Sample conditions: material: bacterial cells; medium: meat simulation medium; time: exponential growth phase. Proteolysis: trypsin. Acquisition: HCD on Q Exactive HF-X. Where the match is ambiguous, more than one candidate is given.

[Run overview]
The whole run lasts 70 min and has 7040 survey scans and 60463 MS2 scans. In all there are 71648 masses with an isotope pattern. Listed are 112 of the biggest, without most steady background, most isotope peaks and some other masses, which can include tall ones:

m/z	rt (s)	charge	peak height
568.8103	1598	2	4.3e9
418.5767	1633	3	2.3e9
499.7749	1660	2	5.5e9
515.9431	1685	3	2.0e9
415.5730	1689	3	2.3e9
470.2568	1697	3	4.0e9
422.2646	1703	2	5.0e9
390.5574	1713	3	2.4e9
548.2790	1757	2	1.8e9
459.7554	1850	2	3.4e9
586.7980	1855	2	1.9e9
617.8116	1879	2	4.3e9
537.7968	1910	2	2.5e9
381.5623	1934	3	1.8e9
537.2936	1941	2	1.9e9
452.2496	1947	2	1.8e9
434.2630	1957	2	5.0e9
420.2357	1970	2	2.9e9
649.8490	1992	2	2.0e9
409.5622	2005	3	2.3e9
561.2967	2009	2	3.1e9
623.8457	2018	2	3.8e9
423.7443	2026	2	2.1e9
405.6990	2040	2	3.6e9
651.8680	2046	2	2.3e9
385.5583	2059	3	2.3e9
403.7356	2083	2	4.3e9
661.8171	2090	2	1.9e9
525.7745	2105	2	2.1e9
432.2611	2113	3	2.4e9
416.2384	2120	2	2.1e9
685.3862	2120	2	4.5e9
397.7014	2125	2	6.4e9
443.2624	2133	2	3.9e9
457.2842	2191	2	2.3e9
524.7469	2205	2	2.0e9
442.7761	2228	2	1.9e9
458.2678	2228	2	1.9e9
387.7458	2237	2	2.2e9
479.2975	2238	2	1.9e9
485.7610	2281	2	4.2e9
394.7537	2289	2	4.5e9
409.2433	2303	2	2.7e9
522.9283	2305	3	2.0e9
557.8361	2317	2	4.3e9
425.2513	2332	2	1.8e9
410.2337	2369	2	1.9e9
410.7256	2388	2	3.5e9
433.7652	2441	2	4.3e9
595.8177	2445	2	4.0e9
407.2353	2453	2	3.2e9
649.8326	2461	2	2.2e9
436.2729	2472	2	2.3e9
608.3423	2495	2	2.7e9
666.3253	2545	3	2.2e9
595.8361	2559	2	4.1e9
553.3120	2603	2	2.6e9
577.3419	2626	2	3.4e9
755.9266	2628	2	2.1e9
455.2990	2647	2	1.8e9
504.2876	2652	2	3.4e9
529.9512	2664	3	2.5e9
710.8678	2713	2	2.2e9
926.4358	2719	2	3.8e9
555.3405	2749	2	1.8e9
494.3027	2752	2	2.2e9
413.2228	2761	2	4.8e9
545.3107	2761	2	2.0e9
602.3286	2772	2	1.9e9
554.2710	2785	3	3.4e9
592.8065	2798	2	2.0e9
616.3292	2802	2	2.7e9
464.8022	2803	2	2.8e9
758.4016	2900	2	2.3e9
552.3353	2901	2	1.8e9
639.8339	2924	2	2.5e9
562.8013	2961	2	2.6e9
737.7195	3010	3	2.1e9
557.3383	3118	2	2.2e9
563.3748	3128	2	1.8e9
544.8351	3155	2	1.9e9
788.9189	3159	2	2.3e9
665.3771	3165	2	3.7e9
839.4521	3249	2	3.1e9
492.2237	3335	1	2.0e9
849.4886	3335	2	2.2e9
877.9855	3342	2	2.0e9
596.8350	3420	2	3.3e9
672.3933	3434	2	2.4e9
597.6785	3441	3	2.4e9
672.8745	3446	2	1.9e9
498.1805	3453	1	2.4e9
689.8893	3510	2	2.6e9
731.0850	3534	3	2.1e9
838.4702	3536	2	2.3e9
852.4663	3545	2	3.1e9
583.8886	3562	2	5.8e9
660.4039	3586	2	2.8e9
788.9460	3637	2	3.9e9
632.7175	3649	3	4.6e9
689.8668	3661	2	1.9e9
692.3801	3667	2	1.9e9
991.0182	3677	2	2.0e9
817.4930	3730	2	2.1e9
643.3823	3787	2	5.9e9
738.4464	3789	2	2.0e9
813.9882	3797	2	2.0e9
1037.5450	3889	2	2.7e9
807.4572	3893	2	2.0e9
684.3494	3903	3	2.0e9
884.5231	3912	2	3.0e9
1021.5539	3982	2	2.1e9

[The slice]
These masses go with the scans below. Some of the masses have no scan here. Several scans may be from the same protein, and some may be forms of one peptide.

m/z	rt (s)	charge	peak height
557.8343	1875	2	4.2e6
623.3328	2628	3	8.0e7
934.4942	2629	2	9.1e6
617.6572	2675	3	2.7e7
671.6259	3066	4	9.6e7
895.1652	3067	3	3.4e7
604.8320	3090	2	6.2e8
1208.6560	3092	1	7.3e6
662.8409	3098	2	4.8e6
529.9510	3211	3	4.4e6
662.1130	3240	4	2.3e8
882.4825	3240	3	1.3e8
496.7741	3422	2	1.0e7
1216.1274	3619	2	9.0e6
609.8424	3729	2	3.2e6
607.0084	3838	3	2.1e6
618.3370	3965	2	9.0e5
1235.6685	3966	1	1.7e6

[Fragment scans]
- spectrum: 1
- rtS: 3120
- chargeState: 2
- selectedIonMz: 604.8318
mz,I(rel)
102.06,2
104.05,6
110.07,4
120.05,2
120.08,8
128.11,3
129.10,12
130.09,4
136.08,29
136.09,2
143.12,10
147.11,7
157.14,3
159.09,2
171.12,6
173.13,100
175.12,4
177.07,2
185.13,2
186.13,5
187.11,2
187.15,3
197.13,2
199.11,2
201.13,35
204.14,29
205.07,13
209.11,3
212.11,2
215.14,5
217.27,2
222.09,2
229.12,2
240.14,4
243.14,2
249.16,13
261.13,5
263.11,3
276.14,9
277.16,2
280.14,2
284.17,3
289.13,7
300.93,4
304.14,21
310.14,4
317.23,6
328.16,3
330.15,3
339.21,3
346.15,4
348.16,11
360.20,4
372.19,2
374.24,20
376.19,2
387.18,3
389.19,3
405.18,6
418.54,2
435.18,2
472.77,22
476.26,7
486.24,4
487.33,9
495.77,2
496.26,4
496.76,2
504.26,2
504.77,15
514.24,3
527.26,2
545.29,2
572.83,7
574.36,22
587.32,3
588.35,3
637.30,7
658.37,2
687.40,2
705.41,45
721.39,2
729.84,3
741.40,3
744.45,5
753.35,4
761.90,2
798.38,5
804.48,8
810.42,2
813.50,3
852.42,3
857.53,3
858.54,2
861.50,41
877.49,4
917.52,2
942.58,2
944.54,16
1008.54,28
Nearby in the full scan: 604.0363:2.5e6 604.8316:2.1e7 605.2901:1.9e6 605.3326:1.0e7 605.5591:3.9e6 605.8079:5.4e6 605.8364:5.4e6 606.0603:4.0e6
Ions assigned: 104.05 (immonium M), 129.10 (y1-H2O), 130.09 (y1-NH3), 143.12 (internal LG-CO), 147.11 (y1), 171.12 (internal LG), 173.13 (a2), 177.07 (internal M(+15.99)G-CO), 186.13 (y2-H2O), 187.11 (y2-NH3), 201.13 (b2), 204.14 (y2), 205.07 (internal M(+15.99)G), 261.13 (internal IM(+15.99)), 284.17 (b3-CH4SO), 304.14 (internal M(+15.99)GV), 317.23 (y3), 330.15 (b3-H2O), 348.16 (b3), 374.24 (y4), 387.18 (b4-H2O), 389.19 (internal MSLG), 405.18 (b4), 435.18 (internal M(+15.99)GVM), 472.77 (y10-CH4SO^2+), 476.26 (a5), 486.24 (b5-H2O), 487.33 (y5), 495.77 (y10-H2O^2+), 496.26 (y10-NH3^2+), 504.26 (b5), 504.77 (y10^2+), 572.83 (parent-CH4SO^2+), 574.36 (y6), 687.40 (y7-H2O), 705.41 (y7), 804.48 (y8), 861.50 (y9), 944.54 (y10-CH4SO), 1008.54 (y10)
Putative peptide: SIM(+15.99)GVMSLGIGK 0.99
Likely interfering peptide: HAAIEDYPSNIDKIVSEEGFGK, charge 4, m/z 605.56; its peaks: 209.11 (b2), 280.14 (b3), 637.30 (b6), 753.35 (y7), 852.42 (y8)

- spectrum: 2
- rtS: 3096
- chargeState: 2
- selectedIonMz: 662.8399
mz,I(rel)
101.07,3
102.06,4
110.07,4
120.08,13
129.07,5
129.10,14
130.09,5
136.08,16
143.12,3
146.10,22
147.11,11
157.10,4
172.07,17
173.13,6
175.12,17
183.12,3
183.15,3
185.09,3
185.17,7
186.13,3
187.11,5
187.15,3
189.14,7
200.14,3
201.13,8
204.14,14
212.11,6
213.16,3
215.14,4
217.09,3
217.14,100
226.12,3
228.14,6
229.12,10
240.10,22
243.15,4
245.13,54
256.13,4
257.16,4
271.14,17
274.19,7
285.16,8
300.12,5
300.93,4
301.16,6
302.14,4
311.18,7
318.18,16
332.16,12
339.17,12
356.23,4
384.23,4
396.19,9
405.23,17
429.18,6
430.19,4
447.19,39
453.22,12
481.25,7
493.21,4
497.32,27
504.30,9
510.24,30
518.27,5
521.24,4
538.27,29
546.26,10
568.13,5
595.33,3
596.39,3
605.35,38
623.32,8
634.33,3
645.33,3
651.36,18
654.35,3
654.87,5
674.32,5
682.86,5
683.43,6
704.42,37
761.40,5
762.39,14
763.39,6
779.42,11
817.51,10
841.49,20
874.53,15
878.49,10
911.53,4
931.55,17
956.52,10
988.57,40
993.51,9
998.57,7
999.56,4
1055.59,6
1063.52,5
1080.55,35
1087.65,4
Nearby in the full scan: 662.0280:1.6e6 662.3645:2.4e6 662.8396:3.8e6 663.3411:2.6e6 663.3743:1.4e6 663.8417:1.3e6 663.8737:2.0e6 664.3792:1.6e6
Ions assigned: 101.07 (immonium Q), 120.08 (immonium F), 129.10 (y1-H2O), 130.09 (y1-NH3), 136.08 (immonium Y), 146.10 (a1), 147.11 (y1), 172.07 (internal NG), 186.13 (y2-H2O), 187.11 (y2-NH3), 200.14 (internal VQ-CO), 204.14 (y2), 217.14 (a2), 228.14 (internal VQ), 245.13 (b2), 301.16 (y3-NH3), 302.14 (internal SDV), 318.18 (y3), 332.16 (b3), 429.18 (b4-H2O), 447.19 (b4), 481.25 (y4), 518.27 (a5), 521.24 (y5-NH3), 538.27 (y5), 546.26 (b5), 634.33 (y6-NH3), 651.36 (y6), 674.32 (b6), 762.39 (y7-NH3), 779.42 (y7), 878.49 (y8), 993.51 (y9), 1063.52 (y10-NH3), 1080.55 (y10)
Putative peptide: (+26.02)-FASDVQLGYNGK 0.90

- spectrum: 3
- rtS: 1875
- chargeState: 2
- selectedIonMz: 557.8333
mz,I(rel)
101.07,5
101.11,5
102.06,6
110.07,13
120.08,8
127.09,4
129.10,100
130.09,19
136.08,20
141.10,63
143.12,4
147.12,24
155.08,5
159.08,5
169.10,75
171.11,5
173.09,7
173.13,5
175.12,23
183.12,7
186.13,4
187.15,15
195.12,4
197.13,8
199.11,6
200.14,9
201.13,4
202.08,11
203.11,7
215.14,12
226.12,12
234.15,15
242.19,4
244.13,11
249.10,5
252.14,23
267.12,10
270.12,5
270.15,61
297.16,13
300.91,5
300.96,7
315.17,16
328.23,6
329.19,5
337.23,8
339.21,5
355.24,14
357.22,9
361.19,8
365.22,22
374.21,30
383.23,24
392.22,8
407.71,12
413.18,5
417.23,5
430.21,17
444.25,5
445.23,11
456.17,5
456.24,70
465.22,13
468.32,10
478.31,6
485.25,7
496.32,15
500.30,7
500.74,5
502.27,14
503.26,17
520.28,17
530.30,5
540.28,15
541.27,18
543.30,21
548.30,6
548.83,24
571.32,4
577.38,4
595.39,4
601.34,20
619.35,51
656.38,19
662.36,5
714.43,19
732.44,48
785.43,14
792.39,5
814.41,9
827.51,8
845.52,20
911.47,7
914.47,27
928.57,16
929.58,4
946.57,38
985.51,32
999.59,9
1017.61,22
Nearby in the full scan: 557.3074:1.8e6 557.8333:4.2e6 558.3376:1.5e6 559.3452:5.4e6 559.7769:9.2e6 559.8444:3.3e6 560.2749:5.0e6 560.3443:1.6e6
Ions assigned: 101.07 (immonium Q), 101.11 (immonium K), 129.10 (y1-H2O), 130.09 (y1-NH3), 141.10 (a2), 147.12 (y1), 155.08 (internal AT-H2O), 159.08 (internal SA), 169.10 (b2), 173.09 (internal AT), 187.15 (internal TL-CO), 197.13 (internal TL-H2O), 215.14 (internal TL), 234.15 (y2), 252.14 (b3-H2O), 270.15 (b3), 297.16 (internal VQS-H2O), 315.17 (internal VQS), 328.23 (internal TLL), 355.24 (a4), 365.22 (b4-H2O), 374.21 (y4-H2O), 383.23 (b4), 392.22 (y4), 468.32 (a5), 478.31 (b5-H2O), 496.32 (b5), 500.30 (y10-H2O^2+), 502.27 (y5-H2O), 503.26 (y5-NH3), 520.28 (y5), 548.83 (parent-H2O^2+), 577.38 (b6-H2O), 595.39 (b6), 601.34 (y6-H2O), 619.35 (y6), 714.43 (y7-H2O), 732.44 (y7), 827.51 (y8-H2O), 845.52 (y8), 928.57 (y9-H2O), 946.57 (y9), 999.59 (y10-H2O), 1017.61 (y10)
Putative peptide: PATLLVQSASK 0.99

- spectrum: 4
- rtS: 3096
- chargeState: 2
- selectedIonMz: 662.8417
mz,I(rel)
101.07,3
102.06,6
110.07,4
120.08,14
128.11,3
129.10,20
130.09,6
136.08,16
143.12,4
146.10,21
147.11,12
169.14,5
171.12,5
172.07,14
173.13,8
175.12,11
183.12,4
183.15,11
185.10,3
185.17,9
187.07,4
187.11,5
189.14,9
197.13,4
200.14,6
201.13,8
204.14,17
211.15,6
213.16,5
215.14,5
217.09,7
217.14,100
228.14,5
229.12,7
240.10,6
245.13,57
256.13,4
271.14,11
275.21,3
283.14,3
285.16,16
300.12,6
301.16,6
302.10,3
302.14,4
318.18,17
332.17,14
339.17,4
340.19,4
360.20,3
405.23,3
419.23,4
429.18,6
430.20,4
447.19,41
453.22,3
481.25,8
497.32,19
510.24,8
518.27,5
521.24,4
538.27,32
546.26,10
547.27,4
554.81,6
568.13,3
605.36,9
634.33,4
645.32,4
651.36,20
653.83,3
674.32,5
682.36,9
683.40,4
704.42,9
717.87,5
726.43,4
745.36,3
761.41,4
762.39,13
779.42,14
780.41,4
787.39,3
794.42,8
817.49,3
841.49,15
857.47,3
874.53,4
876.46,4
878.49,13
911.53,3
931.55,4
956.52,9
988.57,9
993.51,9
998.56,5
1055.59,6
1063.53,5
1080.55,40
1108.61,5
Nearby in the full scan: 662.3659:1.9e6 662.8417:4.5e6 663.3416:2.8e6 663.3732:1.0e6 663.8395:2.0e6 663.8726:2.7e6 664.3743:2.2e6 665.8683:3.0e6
Same precursor as scan 2 and at about the same time. Recurring here: that scan's y3, y4, y5, y6, y7, y8, y9 and y10.
Ions assigned: 101.07 (immonium Q), 120.08 (immonium F), 129.10 (y1-H2O), 130.09 (y1-NH3), 136.08 (immonium Y), 143.12 (internal LG-CO), 146.10 (a1), 147.11 (y1), 171.12 (internal LG), 172.07 (internal NG), 187.11 (y2-NH3), 200.14 (internal VQ-CO), 204.14 (y2), 217.14 (a2), 228.14 (internal VQ), 245.13 (b2), 301.16 (y3-NH3), 302.14 (internal SDV), 318.18 (y3), 332.17 (b3), 429.18 (b4-H2O), 447.19 (b4), 481.25 (y4), 518.27 (a5), 521.24 (y5-NH3), 538.27 (y5), 546.26 (b5), 634.33 (y6-NH3), 651.36 (y6), 653.83 (parent-H2O^2+), 674.32 (b6), 762.39 (y7-NH3), 779.42 (y7), 878.49 (y8), 993.51 (y9), 1063.53 (y10-NH3), 1080.55 (y10)
Putative peptide: (+26.02)-FASDVQLGYNGK 0.85; alternatively other 0.15

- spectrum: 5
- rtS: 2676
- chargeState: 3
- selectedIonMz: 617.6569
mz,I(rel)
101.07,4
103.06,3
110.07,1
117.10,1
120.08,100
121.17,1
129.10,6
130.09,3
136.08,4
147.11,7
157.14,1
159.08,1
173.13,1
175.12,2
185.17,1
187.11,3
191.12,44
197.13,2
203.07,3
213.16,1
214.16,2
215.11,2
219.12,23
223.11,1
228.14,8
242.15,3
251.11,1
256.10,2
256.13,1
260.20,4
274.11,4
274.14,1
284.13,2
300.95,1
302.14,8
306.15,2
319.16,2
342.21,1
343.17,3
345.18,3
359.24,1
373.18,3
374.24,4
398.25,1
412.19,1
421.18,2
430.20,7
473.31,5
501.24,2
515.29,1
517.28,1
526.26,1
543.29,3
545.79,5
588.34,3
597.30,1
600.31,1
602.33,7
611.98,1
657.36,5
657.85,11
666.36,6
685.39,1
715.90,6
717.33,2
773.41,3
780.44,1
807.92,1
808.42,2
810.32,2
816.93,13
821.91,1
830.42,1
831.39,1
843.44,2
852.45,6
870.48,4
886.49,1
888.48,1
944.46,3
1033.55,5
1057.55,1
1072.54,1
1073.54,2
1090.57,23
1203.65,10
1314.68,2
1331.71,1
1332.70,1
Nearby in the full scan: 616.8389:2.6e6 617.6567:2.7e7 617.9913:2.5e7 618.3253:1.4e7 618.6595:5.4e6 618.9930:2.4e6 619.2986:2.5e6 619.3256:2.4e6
Ions assigned: 101.07 (immonium Q), 120.08 (immonium F), 129.10 (y1-H2O), 130.09 (y1-NH3), 136.08 (immonium Y), 147.11 (y1), 159.08 (internal AS), 187.11 (internal DV-CO), 191.12 (a2), 203.07 (internal SD), 214.16 (internal QL-CO), 215.11 (internal DV), 219.12 (b2), 228.14 (internal VQ), 242.15 (internal QL), 256.10 (internal ASD-H2O), 260.20 (y2), 274.11 (internal ASD), 284.13 (internal SDV-H2O), 302.14 (internal SDV), 306.15 (b3), 343.17 (internal DVQ), 373.18 (internal ASDV), 374.24 (y3), 398.25 (internal VQLG), 421.18 (b4), 430.20 (internal SDVQ), 473.31 (y4), 517.28 (y9^2+), 545.79 (y10^2+), 588.34 (y5), 602.33 (y11^2+), 611.98 (parent-NH3^3+), 657.36 (y12-H2O^2+), 657.85 (y12-NH3^2+), 666.36 (y12^2+), 715.90 (y13^2+), 773.41 (y14^2+), 807.92 (y15-H2O^2+), 808.42 (y15-NH3^2+), 816.93 (y15^2+), 843.44 (y16-H2O^2+), 852.45 (y16^2+), 870.48 (y8), 1033.55 (y9), 1073.54 (y10-NH3), 1090.57 (y10), 1203.65 (y11), 1314.68 (y12-NH3), 1331.71 (y12)
Putative peptide: FASDVQLGYN(-17.03)GKDVNLK 0.75; alternatively other 0.25

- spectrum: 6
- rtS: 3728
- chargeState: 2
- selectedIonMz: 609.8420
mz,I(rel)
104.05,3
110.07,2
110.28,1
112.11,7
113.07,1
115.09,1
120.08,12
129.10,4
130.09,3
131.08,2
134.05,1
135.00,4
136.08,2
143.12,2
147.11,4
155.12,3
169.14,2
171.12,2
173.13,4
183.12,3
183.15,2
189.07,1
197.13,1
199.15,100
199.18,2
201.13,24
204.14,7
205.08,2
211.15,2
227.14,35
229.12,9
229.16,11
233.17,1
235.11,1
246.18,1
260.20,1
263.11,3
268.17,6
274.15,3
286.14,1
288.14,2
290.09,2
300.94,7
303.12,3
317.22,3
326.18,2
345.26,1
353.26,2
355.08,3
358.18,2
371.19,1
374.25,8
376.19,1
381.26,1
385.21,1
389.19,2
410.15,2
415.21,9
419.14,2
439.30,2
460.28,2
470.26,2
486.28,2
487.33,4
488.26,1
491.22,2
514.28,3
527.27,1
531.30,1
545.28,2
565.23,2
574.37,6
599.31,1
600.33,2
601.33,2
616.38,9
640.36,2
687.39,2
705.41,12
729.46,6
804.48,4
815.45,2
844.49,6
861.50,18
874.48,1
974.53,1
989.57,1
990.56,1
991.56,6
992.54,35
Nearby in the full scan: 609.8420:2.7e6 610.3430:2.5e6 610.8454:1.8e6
Compared with scan 1, the neutral mass is about 10.02 Da heavier. The peaks in common include that scan's y2, y3, y4, y5, y6, y7, y8 and y9. Moved by the same mass: that scan's b3 to 358.18, b4 to 415.21, b5 to 514.28.
Ions assigned: 104.05 (immonium M), 129.10 (y1-H2O), 130.09 (y1-NH3), 143.12 (internal LG-CO), 147.11 (y1), 171.12 (internal LG), 173.13 (internal SL-CO), 183.12 (internal SL-H2O), 189.07 (internal MG), 199.15 (a2), 201.13 (internal SL), 204.14 (y2), 227.14 (b2), 288.14 (internal MGV), 317.22 (y3), 358.18 (b3), 374.25 (y4), 389.19 (internal MSLG), 415.21 (b4), 486.28 (a5), 487.33 (y5), 488.26 (y10-NH3^2+), 514.28 (b5), 574.37 (y6), 601.33 (parent-NH3^2+), 687.39 (y7-H2O), 705.41 (y7), 804.48 (y8), 861.50 (y9), 974.53 (y10-H2O), 992.54 (y10)
Putative peptide: (+26.02)-SIMGVMSLGIGK 0.80; alternatively other 0.20

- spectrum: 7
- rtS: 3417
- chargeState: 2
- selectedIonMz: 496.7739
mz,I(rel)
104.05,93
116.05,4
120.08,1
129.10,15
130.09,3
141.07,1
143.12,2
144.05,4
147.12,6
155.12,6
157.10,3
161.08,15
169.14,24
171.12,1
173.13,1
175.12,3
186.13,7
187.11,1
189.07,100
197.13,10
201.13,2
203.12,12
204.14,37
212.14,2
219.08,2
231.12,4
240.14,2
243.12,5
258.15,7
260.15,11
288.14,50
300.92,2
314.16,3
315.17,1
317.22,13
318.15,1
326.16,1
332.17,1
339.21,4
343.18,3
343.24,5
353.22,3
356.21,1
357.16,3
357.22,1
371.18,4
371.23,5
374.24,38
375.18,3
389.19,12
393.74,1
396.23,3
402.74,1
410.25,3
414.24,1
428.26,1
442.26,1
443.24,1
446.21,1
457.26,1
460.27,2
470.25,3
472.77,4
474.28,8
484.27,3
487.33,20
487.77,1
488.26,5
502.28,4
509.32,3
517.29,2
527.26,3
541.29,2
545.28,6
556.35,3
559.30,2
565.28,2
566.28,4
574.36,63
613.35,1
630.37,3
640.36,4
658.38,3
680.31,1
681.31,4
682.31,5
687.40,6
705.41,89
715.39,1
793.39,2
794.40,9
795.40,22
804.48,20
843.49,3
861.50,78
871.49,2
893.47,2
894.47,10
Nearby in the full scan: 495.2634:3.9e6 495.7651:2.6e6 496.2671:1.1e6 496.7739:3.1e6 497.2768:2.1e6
Against scan 1, this peptide measures about 216.12 Da lighter. The peaks in common include scan 1's y2, y3, y4, y5, y6, y7, y8 and y9. Moved by the same mass: scan 1's b4 to 189.07 (b2 here), b5 to 288.14 (b3 here).
Ions assigned: 104.05 (immonium M), 129.10 (y1-H2O), 130.09 (y1-NH3), 143.12 (internal LG-CO), 147.12 (y1), 157.10 (internal GV), 161.08 (a2), 171.12 (internal LG), 173.13 (internal SL-CO), 186.13 (y2-H2O), 187.11 (y2-NH3), 189.07 (b2), 201.13 (internal SL), 203.12 (internal VM-CO), 204.14 (y2), 219.08 (internal MS), 231.12 (internal VM), 240.14 (internal SLG-H2O), 258.15 (internal SLG), 260.15 (a3), 288.14 (b3), 314.16 (internal MSL-H2O), 317.22 (y3), 318.15 (internal VMS), 332.17 (internal MSL), 357.22 (y4-NH3), 371.23 (internal SLGI), 374.24 (y4), 375.18 (internal GVMS), 389.19 (internal MSLG), 393.74 (y8-H2O^2+), 402.74 (y8^2+), 487.33 (y5), 487.77 (parent-H2O^2+), 488.26 (parent-NH3^2+), 556.35 (y6-H2O), 574.36 (y6), 687.40 (y7-H2O), 705.41 (y7), 804.48 (y8), 843.49 (y9-H2O), 861.50 (y9)
Putative peptide: MGVMSLGIGK 0.99

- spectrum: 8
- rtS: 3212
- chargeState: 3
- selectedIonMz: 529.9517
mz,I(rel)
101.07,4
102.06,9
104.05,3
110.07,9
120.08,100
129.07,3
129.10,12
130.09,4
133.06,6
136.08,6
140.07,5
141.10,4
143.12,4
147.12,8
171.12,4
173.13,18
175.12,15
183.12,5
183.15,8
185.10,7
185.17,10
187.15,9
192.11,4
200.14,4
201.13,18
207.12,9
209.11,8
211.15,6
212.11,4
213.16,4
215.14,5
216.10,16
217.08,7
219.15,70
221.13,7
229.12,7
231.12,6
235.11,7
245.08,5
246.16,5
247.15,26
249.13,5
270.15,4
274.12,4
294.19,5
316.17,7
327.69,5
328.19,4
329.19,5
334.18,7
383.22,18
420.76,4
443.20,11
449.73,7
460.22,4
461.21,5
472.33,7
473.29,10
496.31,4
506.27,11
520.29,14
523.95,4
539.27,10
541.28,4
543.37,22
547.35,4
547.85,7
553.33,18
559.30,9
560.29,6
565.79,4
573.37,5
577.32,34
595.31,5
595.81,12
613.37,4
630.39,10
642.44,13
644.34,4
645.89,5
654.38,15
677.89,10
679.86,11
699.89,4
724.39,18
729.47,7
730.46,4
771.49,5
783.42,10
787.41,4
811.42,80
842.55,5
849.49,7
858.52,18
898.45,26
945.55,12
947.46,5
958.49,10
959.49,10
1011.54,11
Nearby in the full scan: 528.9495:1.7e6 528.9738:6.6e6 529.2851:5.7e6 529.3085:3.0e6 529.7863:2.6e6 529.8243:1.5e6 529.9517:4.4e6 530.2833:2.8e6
Ions assigned: 101.07 (a1), 102.06 (immonium E), 110.07 (immonium H), 120.08 (immonium F), 175.12 (y1), 192.11 (y3^2+), 212.11 (b2-H2O), 246.16 (y2), 327.69 (y6^2+), 328.19 (internal VID), 383.22 (y3), 449.73 (y8^2+), 460.22 (b4-H2O), 461.21 (b4-NH3), 496.31 (y4), 506.27 (y9^2+), 523.95 (parent-H2O^3+), 553.33 (y5), 559.30 (b5-H2O), 654.38 (y6), 679.86 (y12^2+), 783.42 (y7), 787.41 (b7-H2O), 898.45 (y8), 1011.54 (y9)
Putative peptide: QTFTVIDETGIHAR 0.99

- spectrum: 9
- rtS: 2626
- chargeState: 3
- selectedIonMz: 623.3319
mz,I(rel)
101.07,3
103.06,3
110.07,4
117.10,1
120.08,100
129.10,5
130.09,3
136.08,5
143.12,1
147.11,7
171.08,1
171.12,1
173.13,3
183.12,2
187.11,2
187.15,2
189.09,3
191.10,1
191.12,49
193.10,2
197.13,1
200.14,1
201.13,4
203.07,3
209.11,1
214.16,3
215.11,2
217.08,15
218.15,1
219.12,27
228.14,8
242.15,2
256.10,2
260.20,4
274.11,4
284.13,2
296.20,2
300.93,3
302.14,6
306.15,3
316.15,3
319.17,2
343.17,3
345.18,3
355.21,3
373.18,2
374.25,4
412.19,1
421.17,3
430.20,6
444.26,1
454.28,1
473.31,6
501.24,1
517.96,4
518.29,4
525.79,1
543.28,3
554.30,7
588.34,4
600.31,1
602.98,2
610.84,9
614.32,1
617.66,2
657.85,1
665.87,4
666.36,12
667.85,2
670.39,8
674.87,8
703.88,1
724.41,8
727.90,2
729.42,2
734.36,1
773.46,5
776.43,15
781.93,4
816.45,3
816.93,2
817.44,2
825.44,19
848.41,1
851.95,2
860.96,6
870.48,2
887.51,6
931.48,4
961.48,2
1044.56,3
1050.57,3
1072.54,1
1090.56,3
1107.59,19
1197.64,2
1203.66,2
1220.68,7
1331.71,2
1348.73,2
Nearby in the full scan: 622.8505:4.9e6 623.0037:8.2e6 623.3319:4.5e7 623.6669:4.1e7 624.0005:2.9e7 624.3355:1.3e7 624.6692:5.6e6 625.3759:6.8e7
Ions assigned: 101.07 (immonium Q), 120.08 (immonium F), 129.10 (y1-H2O), 130.09 (y1-NH3), 136.08 (immonium Y), 143.12 (internal LG-CO), 147.11 (y1), 171.12 (internal LG), 187.11 (internal DV-CO), 191.12 (a2), 200.14 (internal VQ-CO), 203.07 (internal SD), 214.16 (internal QL-CO), 215.11 (internal DV), 219.12 (b2), 228.14 (internal VQ), 242.15 (internal QL), 256.10 (internal ASD-H2O), 260.20 (y2), 274.11 (internal ASD), 284.13 (internal SDV-H2O), 302.14 (internal SDV), 306.15 (b3), 343.17 (internal DVQ), 373.18 (internal ASDV), 374.25 (y3), 421.17 (b4), 430.20 (internal SDVQ), 444.26 (y8^2+), 473.31 (y4), 525.79 (y9^2+), 554.30 (y10^2+), 588.34 (y5), 610.84 (y11^2+), 617.66 (parent-NH3^3+), 665.87 (y12-H2O^2+), 666.36 (y12-NH3^2+), 674.87 (y12^2+), 724.41 (y13^2+), 773.46 (y7), 781.93 (y14^2+), 816.93 (y15-NH3^2+), 825.44 (y15^2+), 851.95 (y16-H2O^2+), 860.96 (y16^2+), 870.48 (y8-NH3), 887.51 (y8), 1050.57 (y9), 1090.56 (y10-NH3), 1107.59 (y10), 1203.66 (y11-NH3), 1220.68 (y11), 1331.71 (y12-NH3), 1348.73 (y12)
Putative peptide: FASDVQLGYNGKDVNLK 0.99

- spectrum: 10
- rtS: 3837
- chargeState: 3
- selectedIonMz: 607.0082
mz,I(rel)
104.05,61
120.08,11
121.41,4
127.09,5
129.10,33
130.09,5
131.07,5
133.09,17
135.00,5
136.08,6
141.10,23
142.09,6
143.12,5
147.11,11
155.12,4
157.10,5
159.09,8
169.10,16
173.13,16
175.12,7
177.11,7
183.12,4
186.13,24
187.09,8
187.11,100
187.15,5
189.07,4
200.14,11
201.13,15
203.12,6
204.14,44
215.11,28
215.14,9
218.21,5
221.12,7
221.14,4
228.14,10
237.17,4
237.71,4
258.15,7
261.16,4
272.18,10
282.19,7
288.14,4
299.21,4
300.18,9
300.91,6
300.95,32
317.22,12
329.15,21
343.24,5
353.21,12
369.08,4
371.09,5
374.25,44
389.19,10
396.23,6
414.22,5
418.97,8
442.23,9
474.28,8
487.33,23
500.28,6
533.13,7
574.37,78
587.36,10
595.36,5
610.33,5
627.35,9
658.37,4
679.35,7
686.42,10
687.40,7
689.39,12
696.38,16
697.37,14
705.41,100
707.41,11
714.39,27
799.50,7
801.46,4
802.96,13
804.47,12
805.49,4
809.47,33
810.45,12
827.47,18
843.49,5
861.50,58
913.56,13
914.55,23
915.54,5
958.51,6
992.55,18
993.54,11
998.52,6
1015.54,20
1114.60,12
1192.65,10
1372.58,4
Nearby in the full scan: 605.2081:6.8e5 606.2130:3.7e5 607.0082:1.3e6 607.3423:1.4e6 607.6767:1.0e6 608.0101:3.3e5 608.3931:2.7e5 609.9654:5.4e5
Relative to scan 7, the neutral mass is about 826.47 Da heavier. The peaks in common include scan 7's y2, y3, y4, y5, y6, y7, y8 and y9. Moved by the same mass: scan 7's b2 to 1015.54 (b9 here), b3 to 1114.60 (b10 here).
Ions assigned: 104.05 (immonium M), 129.10 (y1-H2O), 130.09 (y1-NH3), 147.11 (y1), 157.10 (internal GV), 173.13 (internal SI-CO), 183.12 (internal SI-H2O), 186.13 (y2-H2O), 187.11 (a2), 189.07 (internal MG), 200.14 (internal NL-CO), 201.13 (internal SI), 204.14 (y2), 215.11 (b2), 228.14 (internal NL), 258.15 (internal SLG), 288.14 (internal MGV), 299.21 (y3-H2O), 317.22 (y3), 329.15 (b3), 353.21 (y7^2+), 374.25 (y4), 389.19 (internal SIMG), 442.23 (b4), 487.33 (y5), 574.37 (y6), 610.33 (b5-NH3), 627.35 (b5), 687.40 (y7-H2O), 689.39 (y13^2+), 696.38 (b6-H2O), 697.37 (b6-NH3), 705.41 (y7), 714.39 (b6), 802.96 (y15^2+), 804.47 (y8), 809.47 (b7-H2O), 810.45 (b7-NH3), 827.47 (b7), 843.49 (y9-H2O), 861.50 (y9), 958.51 (b8), 992.55 (y10), 998.52 (b9-NH3), 1015.54 (b9), 1114.60 (b10), 1192.65 (y12)
Putative peptide: DVNLK(+57.02)SIMGVMSLGIGK 0.90

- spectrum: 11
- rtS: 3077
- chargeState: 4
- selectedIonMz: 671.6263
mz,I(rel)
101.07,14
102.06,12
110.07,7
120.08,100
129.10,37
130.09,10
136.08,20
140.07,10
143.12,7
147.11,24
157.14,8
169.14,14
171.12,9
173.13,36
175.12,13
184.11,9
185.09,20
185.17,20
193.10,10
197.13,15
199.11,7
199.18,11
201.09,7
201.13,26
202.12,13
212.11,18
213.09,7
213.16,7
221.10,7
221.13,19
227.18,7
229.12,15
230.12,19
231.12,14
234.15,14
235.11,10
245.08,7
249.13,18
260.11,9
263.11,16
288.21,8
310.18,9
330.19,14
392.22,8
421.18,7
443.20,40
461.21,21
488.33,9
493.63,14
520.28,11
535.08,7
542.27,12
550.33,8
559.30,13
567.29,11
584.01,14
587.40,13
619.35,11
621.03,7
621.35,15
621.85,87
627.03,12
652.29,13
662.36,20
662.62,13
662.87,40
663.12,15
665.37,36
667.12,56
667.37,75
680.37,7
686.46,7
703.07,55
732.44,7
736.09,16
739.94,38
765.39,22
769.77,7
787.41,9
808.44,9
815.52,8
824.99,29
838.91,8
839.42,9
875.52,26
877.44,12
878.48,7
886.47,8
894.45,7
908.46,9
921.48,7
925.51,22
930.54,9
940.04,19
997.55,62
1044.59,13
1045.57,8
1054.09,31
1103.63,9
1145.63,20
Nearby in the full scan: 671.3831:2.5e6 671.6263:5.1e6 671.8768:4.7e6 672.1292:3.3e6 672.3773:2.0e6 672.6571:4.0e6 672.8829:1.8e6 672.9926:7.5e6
Relative to scan 8, the neutral mass is about 1095.64 Da heavier. Moved by the same mass, divided by the ion's charge: that scan's y3^2+ to 739.94 (y14^2+ here), y6^2+ to 875.52 (y17^2+ here), y8^2+ to 997.55 (y19^2+ here), y9^2+ to 1054.09 (y20^2+ here).
Ions assigned: 101.07 (a1), 102.06 (immonium E), 110.07 (immonium H), 120.08 (immonium F), 129.10 (y1-H2O), 130.09 (y1-NH3), 143.12 (internal GI-CO), 147.11 (y1), 171.12 (internal GI), 173.13 (internal TV-CO), 185.17 (internal VI-CO), 199.18 (internal LL-CO), 201.13 (internal TV), 202.12 (a2), 212.11 (b2-H2O), 213.09 (b2-NH3), 213.16 (internal VI), 221.13 (internal TF-CO), 227.18 (internal LL), 229.12 (internal ID), 230.12 (b2), 231.12 (internal TF-H2O), 234.15 (y2), 245.08 (internal DE), 249.13 (internal TF), 310.18 (y6^2+), 392.22 (y4), 461.21 (b4-NH3), 493.63 (y14^3+), 520.28 (y5), 550.33 (y16^3+), 559.30 (b5-H2O), 584.01 (y17^3+), 619.35 (y6), 627.03 (y18^3+), 665.37 (y19^3+), 667.12 (parent-H2O^4+), 667.37 (parent-NH3^4+), 703.07 (y20^3+), 732.44 (y7), 736.09 (y21^3+), 739.94 (y14^2+), 769.77 (y22^3+), 787.41 (b7-H2O), 824.99 (y16^2+), 875.52 (y17^2+), 940.04 (y18^2+), 997.55 (y19^2+), 1054.09 (y20^2+), 1103.63 (y21^2+)
Putative peptide: QTFTVIDETGIHARPATLLVQSASK 0.99

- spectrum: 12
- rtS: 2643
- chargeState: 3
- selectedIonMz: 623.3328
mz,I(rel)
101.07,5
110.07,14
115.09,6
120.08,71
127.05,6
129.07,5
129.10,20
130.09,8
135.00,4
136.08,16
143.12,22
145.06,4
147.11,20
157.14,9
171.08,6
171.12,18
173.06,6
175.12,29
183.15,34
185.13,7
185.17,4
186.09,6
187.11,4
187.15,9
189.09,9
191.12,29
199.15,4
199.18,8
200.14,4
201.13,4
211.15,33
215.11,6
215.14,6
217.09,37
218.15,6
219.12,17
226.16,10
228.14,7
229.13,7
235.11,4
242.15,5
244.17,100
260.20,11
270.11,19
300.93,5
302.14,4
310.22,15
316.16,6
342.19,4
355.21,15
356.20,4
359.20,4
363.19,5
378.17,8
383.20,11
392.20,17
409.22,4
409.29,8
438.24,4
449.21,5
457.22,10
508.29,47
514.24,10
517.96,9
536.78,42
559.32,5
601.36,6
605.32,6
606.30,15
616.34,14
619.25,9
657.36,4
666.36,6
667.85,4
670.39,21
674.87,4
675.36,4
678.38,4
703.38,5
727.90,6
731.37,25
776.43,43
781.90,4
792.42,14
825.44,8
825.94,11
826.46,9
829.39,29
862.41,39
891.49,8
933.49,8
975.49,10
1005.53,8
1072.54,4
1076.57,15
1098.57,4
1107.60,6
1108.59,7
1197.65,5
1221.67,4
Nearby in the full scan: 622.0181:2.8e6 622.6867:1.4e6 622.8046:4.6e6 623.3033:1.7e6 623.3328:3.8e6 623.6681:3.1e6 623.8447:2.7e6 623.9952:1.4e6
Same precursor as scan 9 and at about the same time. Shared peaks include that scan's b2, y1, y2, y10, y12^2+ and y15^2+.
Ions assigned: 101.07 (immonium Q), 120.08 (immonium F), 129.10 (y1-H2O), 130.09 (y1-NH3), 136.08 (immonium Y), 147.11 (y1), 191.12 (a2), 219.12 (b2), 260.20 (y2), 666.36 (y12-NH3^2+), 674.87 (y12^2+), 825.44 (y15^2+), 825.94 (y15^2+ 13C), 1107.60 (y10)
Putative peptide: FASDVQLGYNGKDVNLK 0.90
Likely interfering peptide: GDPLMDGSIDPK, charge 2, m/z 622.81; its peaks: 173.06 (b2), 244.17 (y2), 270.11 (b3), 359.20 (y3), 383.20 (b4), 514.24 (b5), 559.32 (y5), 616.34 (y6), 731.37 (y7), 862.41 (y8), 975.49 (y9)

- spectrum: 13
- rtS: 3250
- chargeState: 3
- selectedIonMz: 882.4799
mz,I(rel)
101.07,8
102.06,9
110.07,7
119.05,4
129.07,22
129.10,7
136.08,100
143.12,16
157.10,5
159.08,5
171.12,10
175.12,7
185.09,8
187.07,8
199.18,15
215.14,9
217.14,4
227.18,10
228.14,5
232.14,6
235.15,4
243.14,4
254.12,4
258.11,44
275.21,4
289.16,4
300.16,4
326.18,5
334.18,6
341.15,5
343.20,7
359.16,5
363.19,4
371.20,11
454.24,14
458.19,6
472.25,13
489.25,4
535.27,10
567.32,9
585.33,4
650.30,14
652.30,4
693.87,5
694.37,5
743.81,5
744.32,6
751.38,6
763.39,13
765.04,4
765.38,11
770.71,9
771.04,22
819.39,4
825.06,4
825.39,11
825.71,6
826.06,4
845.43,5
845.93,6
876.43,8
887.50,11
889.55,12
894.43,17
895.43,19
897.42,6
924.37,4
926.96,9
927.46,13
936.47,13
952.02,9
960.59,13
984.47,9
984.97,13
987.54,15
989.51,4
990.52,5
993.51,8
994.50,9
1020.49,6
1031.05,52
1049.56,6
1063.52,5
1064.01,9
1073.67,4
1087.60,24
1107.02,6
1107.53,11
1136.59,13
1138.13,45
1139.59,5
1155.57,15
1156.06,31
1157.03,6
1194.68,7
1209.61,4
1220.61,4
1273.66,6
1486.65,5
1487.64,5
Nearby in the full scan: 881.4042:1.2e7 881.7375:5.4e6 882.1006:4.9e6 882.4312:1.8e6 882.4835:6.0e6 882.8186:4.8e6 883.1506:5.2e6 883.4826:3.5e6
Ions assigned: 101.07 (a2), 102.06 (immonium E), 129.07 (b2), 129.10 (y1-H2O), 258.11 (b3), 275.21 (y2), 343.20 (a4), 371.20 (b4), 454.24 (b5-H2O), 472.25 (b5), 567.32 (b6-H2O), 585.33 (b6), 887.50 (y17^2+), 889.55 (y8), 952.02 (y18^2+), 960.59 (y9), 987.54 (y19^2+), 1031.05 (y20^2+), 1073.67 (y10), 1087.60 (y21^2+), 1138.13 (y22^2+)
Putative peptide: GAEITISAEGADEKEAIAGLTETLKK 0.90
Likely interfering peptide: DAIDTPHTFDDQEYVMIDTAGMR, charge 3, m/z 881.07; its peaks: 175.12 (y1), 187.07 (b2), 300.16 (b3), 363.19 (y3), 535.27 (y5), 650.30 (y6), 763.39 (y7), 894.43 (y8), 993.51 (y9)

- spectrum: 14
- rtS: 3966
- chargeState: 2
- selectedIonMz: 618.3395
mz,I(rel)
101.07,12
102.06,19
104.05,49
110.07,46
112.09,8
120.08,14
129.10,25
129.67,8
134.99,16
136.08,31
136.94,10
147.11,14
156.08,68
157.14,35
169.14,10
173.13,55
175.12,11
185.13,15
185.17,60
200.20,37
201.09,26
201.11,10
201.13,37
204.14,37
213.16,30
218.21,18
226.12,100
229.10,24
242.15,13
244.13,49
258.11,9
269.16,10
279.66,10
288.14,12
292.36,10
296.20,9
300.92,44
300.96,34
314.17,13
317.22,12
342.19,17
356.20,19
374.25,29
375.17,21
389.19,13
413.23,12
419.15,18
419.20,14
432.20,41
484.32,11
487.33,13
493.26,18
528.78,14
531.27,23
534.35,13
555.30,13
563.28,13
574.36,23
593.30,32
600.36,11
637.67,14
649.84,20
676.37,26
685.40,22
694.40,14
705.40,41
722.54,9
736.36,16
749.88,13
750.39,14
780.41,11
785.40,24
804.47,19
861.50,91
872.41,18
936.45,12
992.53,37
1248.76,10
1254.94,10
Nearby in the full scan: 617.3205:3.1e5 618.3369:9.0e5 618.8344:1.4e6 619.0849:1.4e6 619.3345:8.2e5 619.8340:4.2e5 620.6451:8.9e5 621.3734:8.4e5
Against scan 1, this peptide measures about 27.02 Da heavier. Shared peaks include scan 1's y2, y3, y4, y5, y6, y7, y8 and y9. Moved by the same mass: scan 1's b3 to 375.17, b4 to 432.20, b5 to 531.27.
Ions assigned: 104.05 (immonium M), 129.10 (y1-H2O), 147.11 (y1), 204.14 (y2), 226.12 (b2-H2O), 244.13 (b2), 288.14 (internal MGV), 317.22 (y3), 374.25 (y4), 375.17 (b3), 432.20 (b4), 487.33 (y5), 531.27 (b5), 574.36 (y6), 705.40 (y7), 804.47 (y8), 861.50 (y9), 992.53 (y10)
Putative peptide: (+43.01)-SIMGVMSLGIGK 0.90

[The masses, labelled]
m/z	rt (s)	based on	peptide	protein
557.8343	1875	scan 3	PATLLVQSASK	ptsH
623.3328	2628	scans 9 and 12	FASDVQLGYNGKDVNLK	ptsH
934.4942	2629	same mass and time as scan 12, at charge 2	FASDVQLGYNGKDVNLK	ptsH
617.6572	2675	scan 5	FASDVQLGYN(-17.03)GKDVNLK (uncertain)	ptsH, if the peptide is right
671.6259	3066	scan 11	QTFTVIDETGIHARPATLLVQSASK	ptsH
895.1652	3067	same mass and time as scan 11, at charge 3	QTFTVIDETGIHARPATLLVQSASK	ptsH
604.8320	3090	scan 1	SIM(+15.99)GVMSLGIGK	ptsH
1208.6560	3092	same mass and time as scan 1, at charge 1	SIM(+15.99)GVMSLGIGK	ptsH
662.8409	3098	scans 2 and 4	(+26.02)-FASDVQLGYNGK	ptsH
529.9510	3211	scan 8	QTFTVIDETGIHAR	ptsH
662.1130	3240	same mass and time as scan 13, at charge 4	GAEITISAEGADEKEAIAGLTETLKK	ptsH
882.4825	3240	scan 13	GAEITISAEGADEKEAIAGLTETLKK	ptsH
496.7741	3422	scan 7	MGVMSLGIGK	ptsH
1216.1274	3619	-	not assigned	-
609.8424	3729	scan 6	(+26.02)-SIMGVMSLGIGK (uncertain)	ptsH, if the peptide is right
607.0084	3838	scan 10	DVNLK(+57.02)SIMGVMSLGIGK	ptsH
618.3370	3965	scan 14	(+43.01)-SIMGVMSLGIGK	ptsH
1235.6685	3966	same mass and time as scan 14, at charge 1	(+43.01)-SIMGVMSLGIGK	ptsH

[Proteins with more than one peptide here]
- Scans 1, 2, 3, 4, 7, 8, 9, 10, 11, 12, 13 and 14: 9 peptides of Phosphocarrier protein HPr (ptsH, A0A1D2KKG1). These scans cover residues 4-83 of its 88 residues. Scans 5 and 6 may belong here too.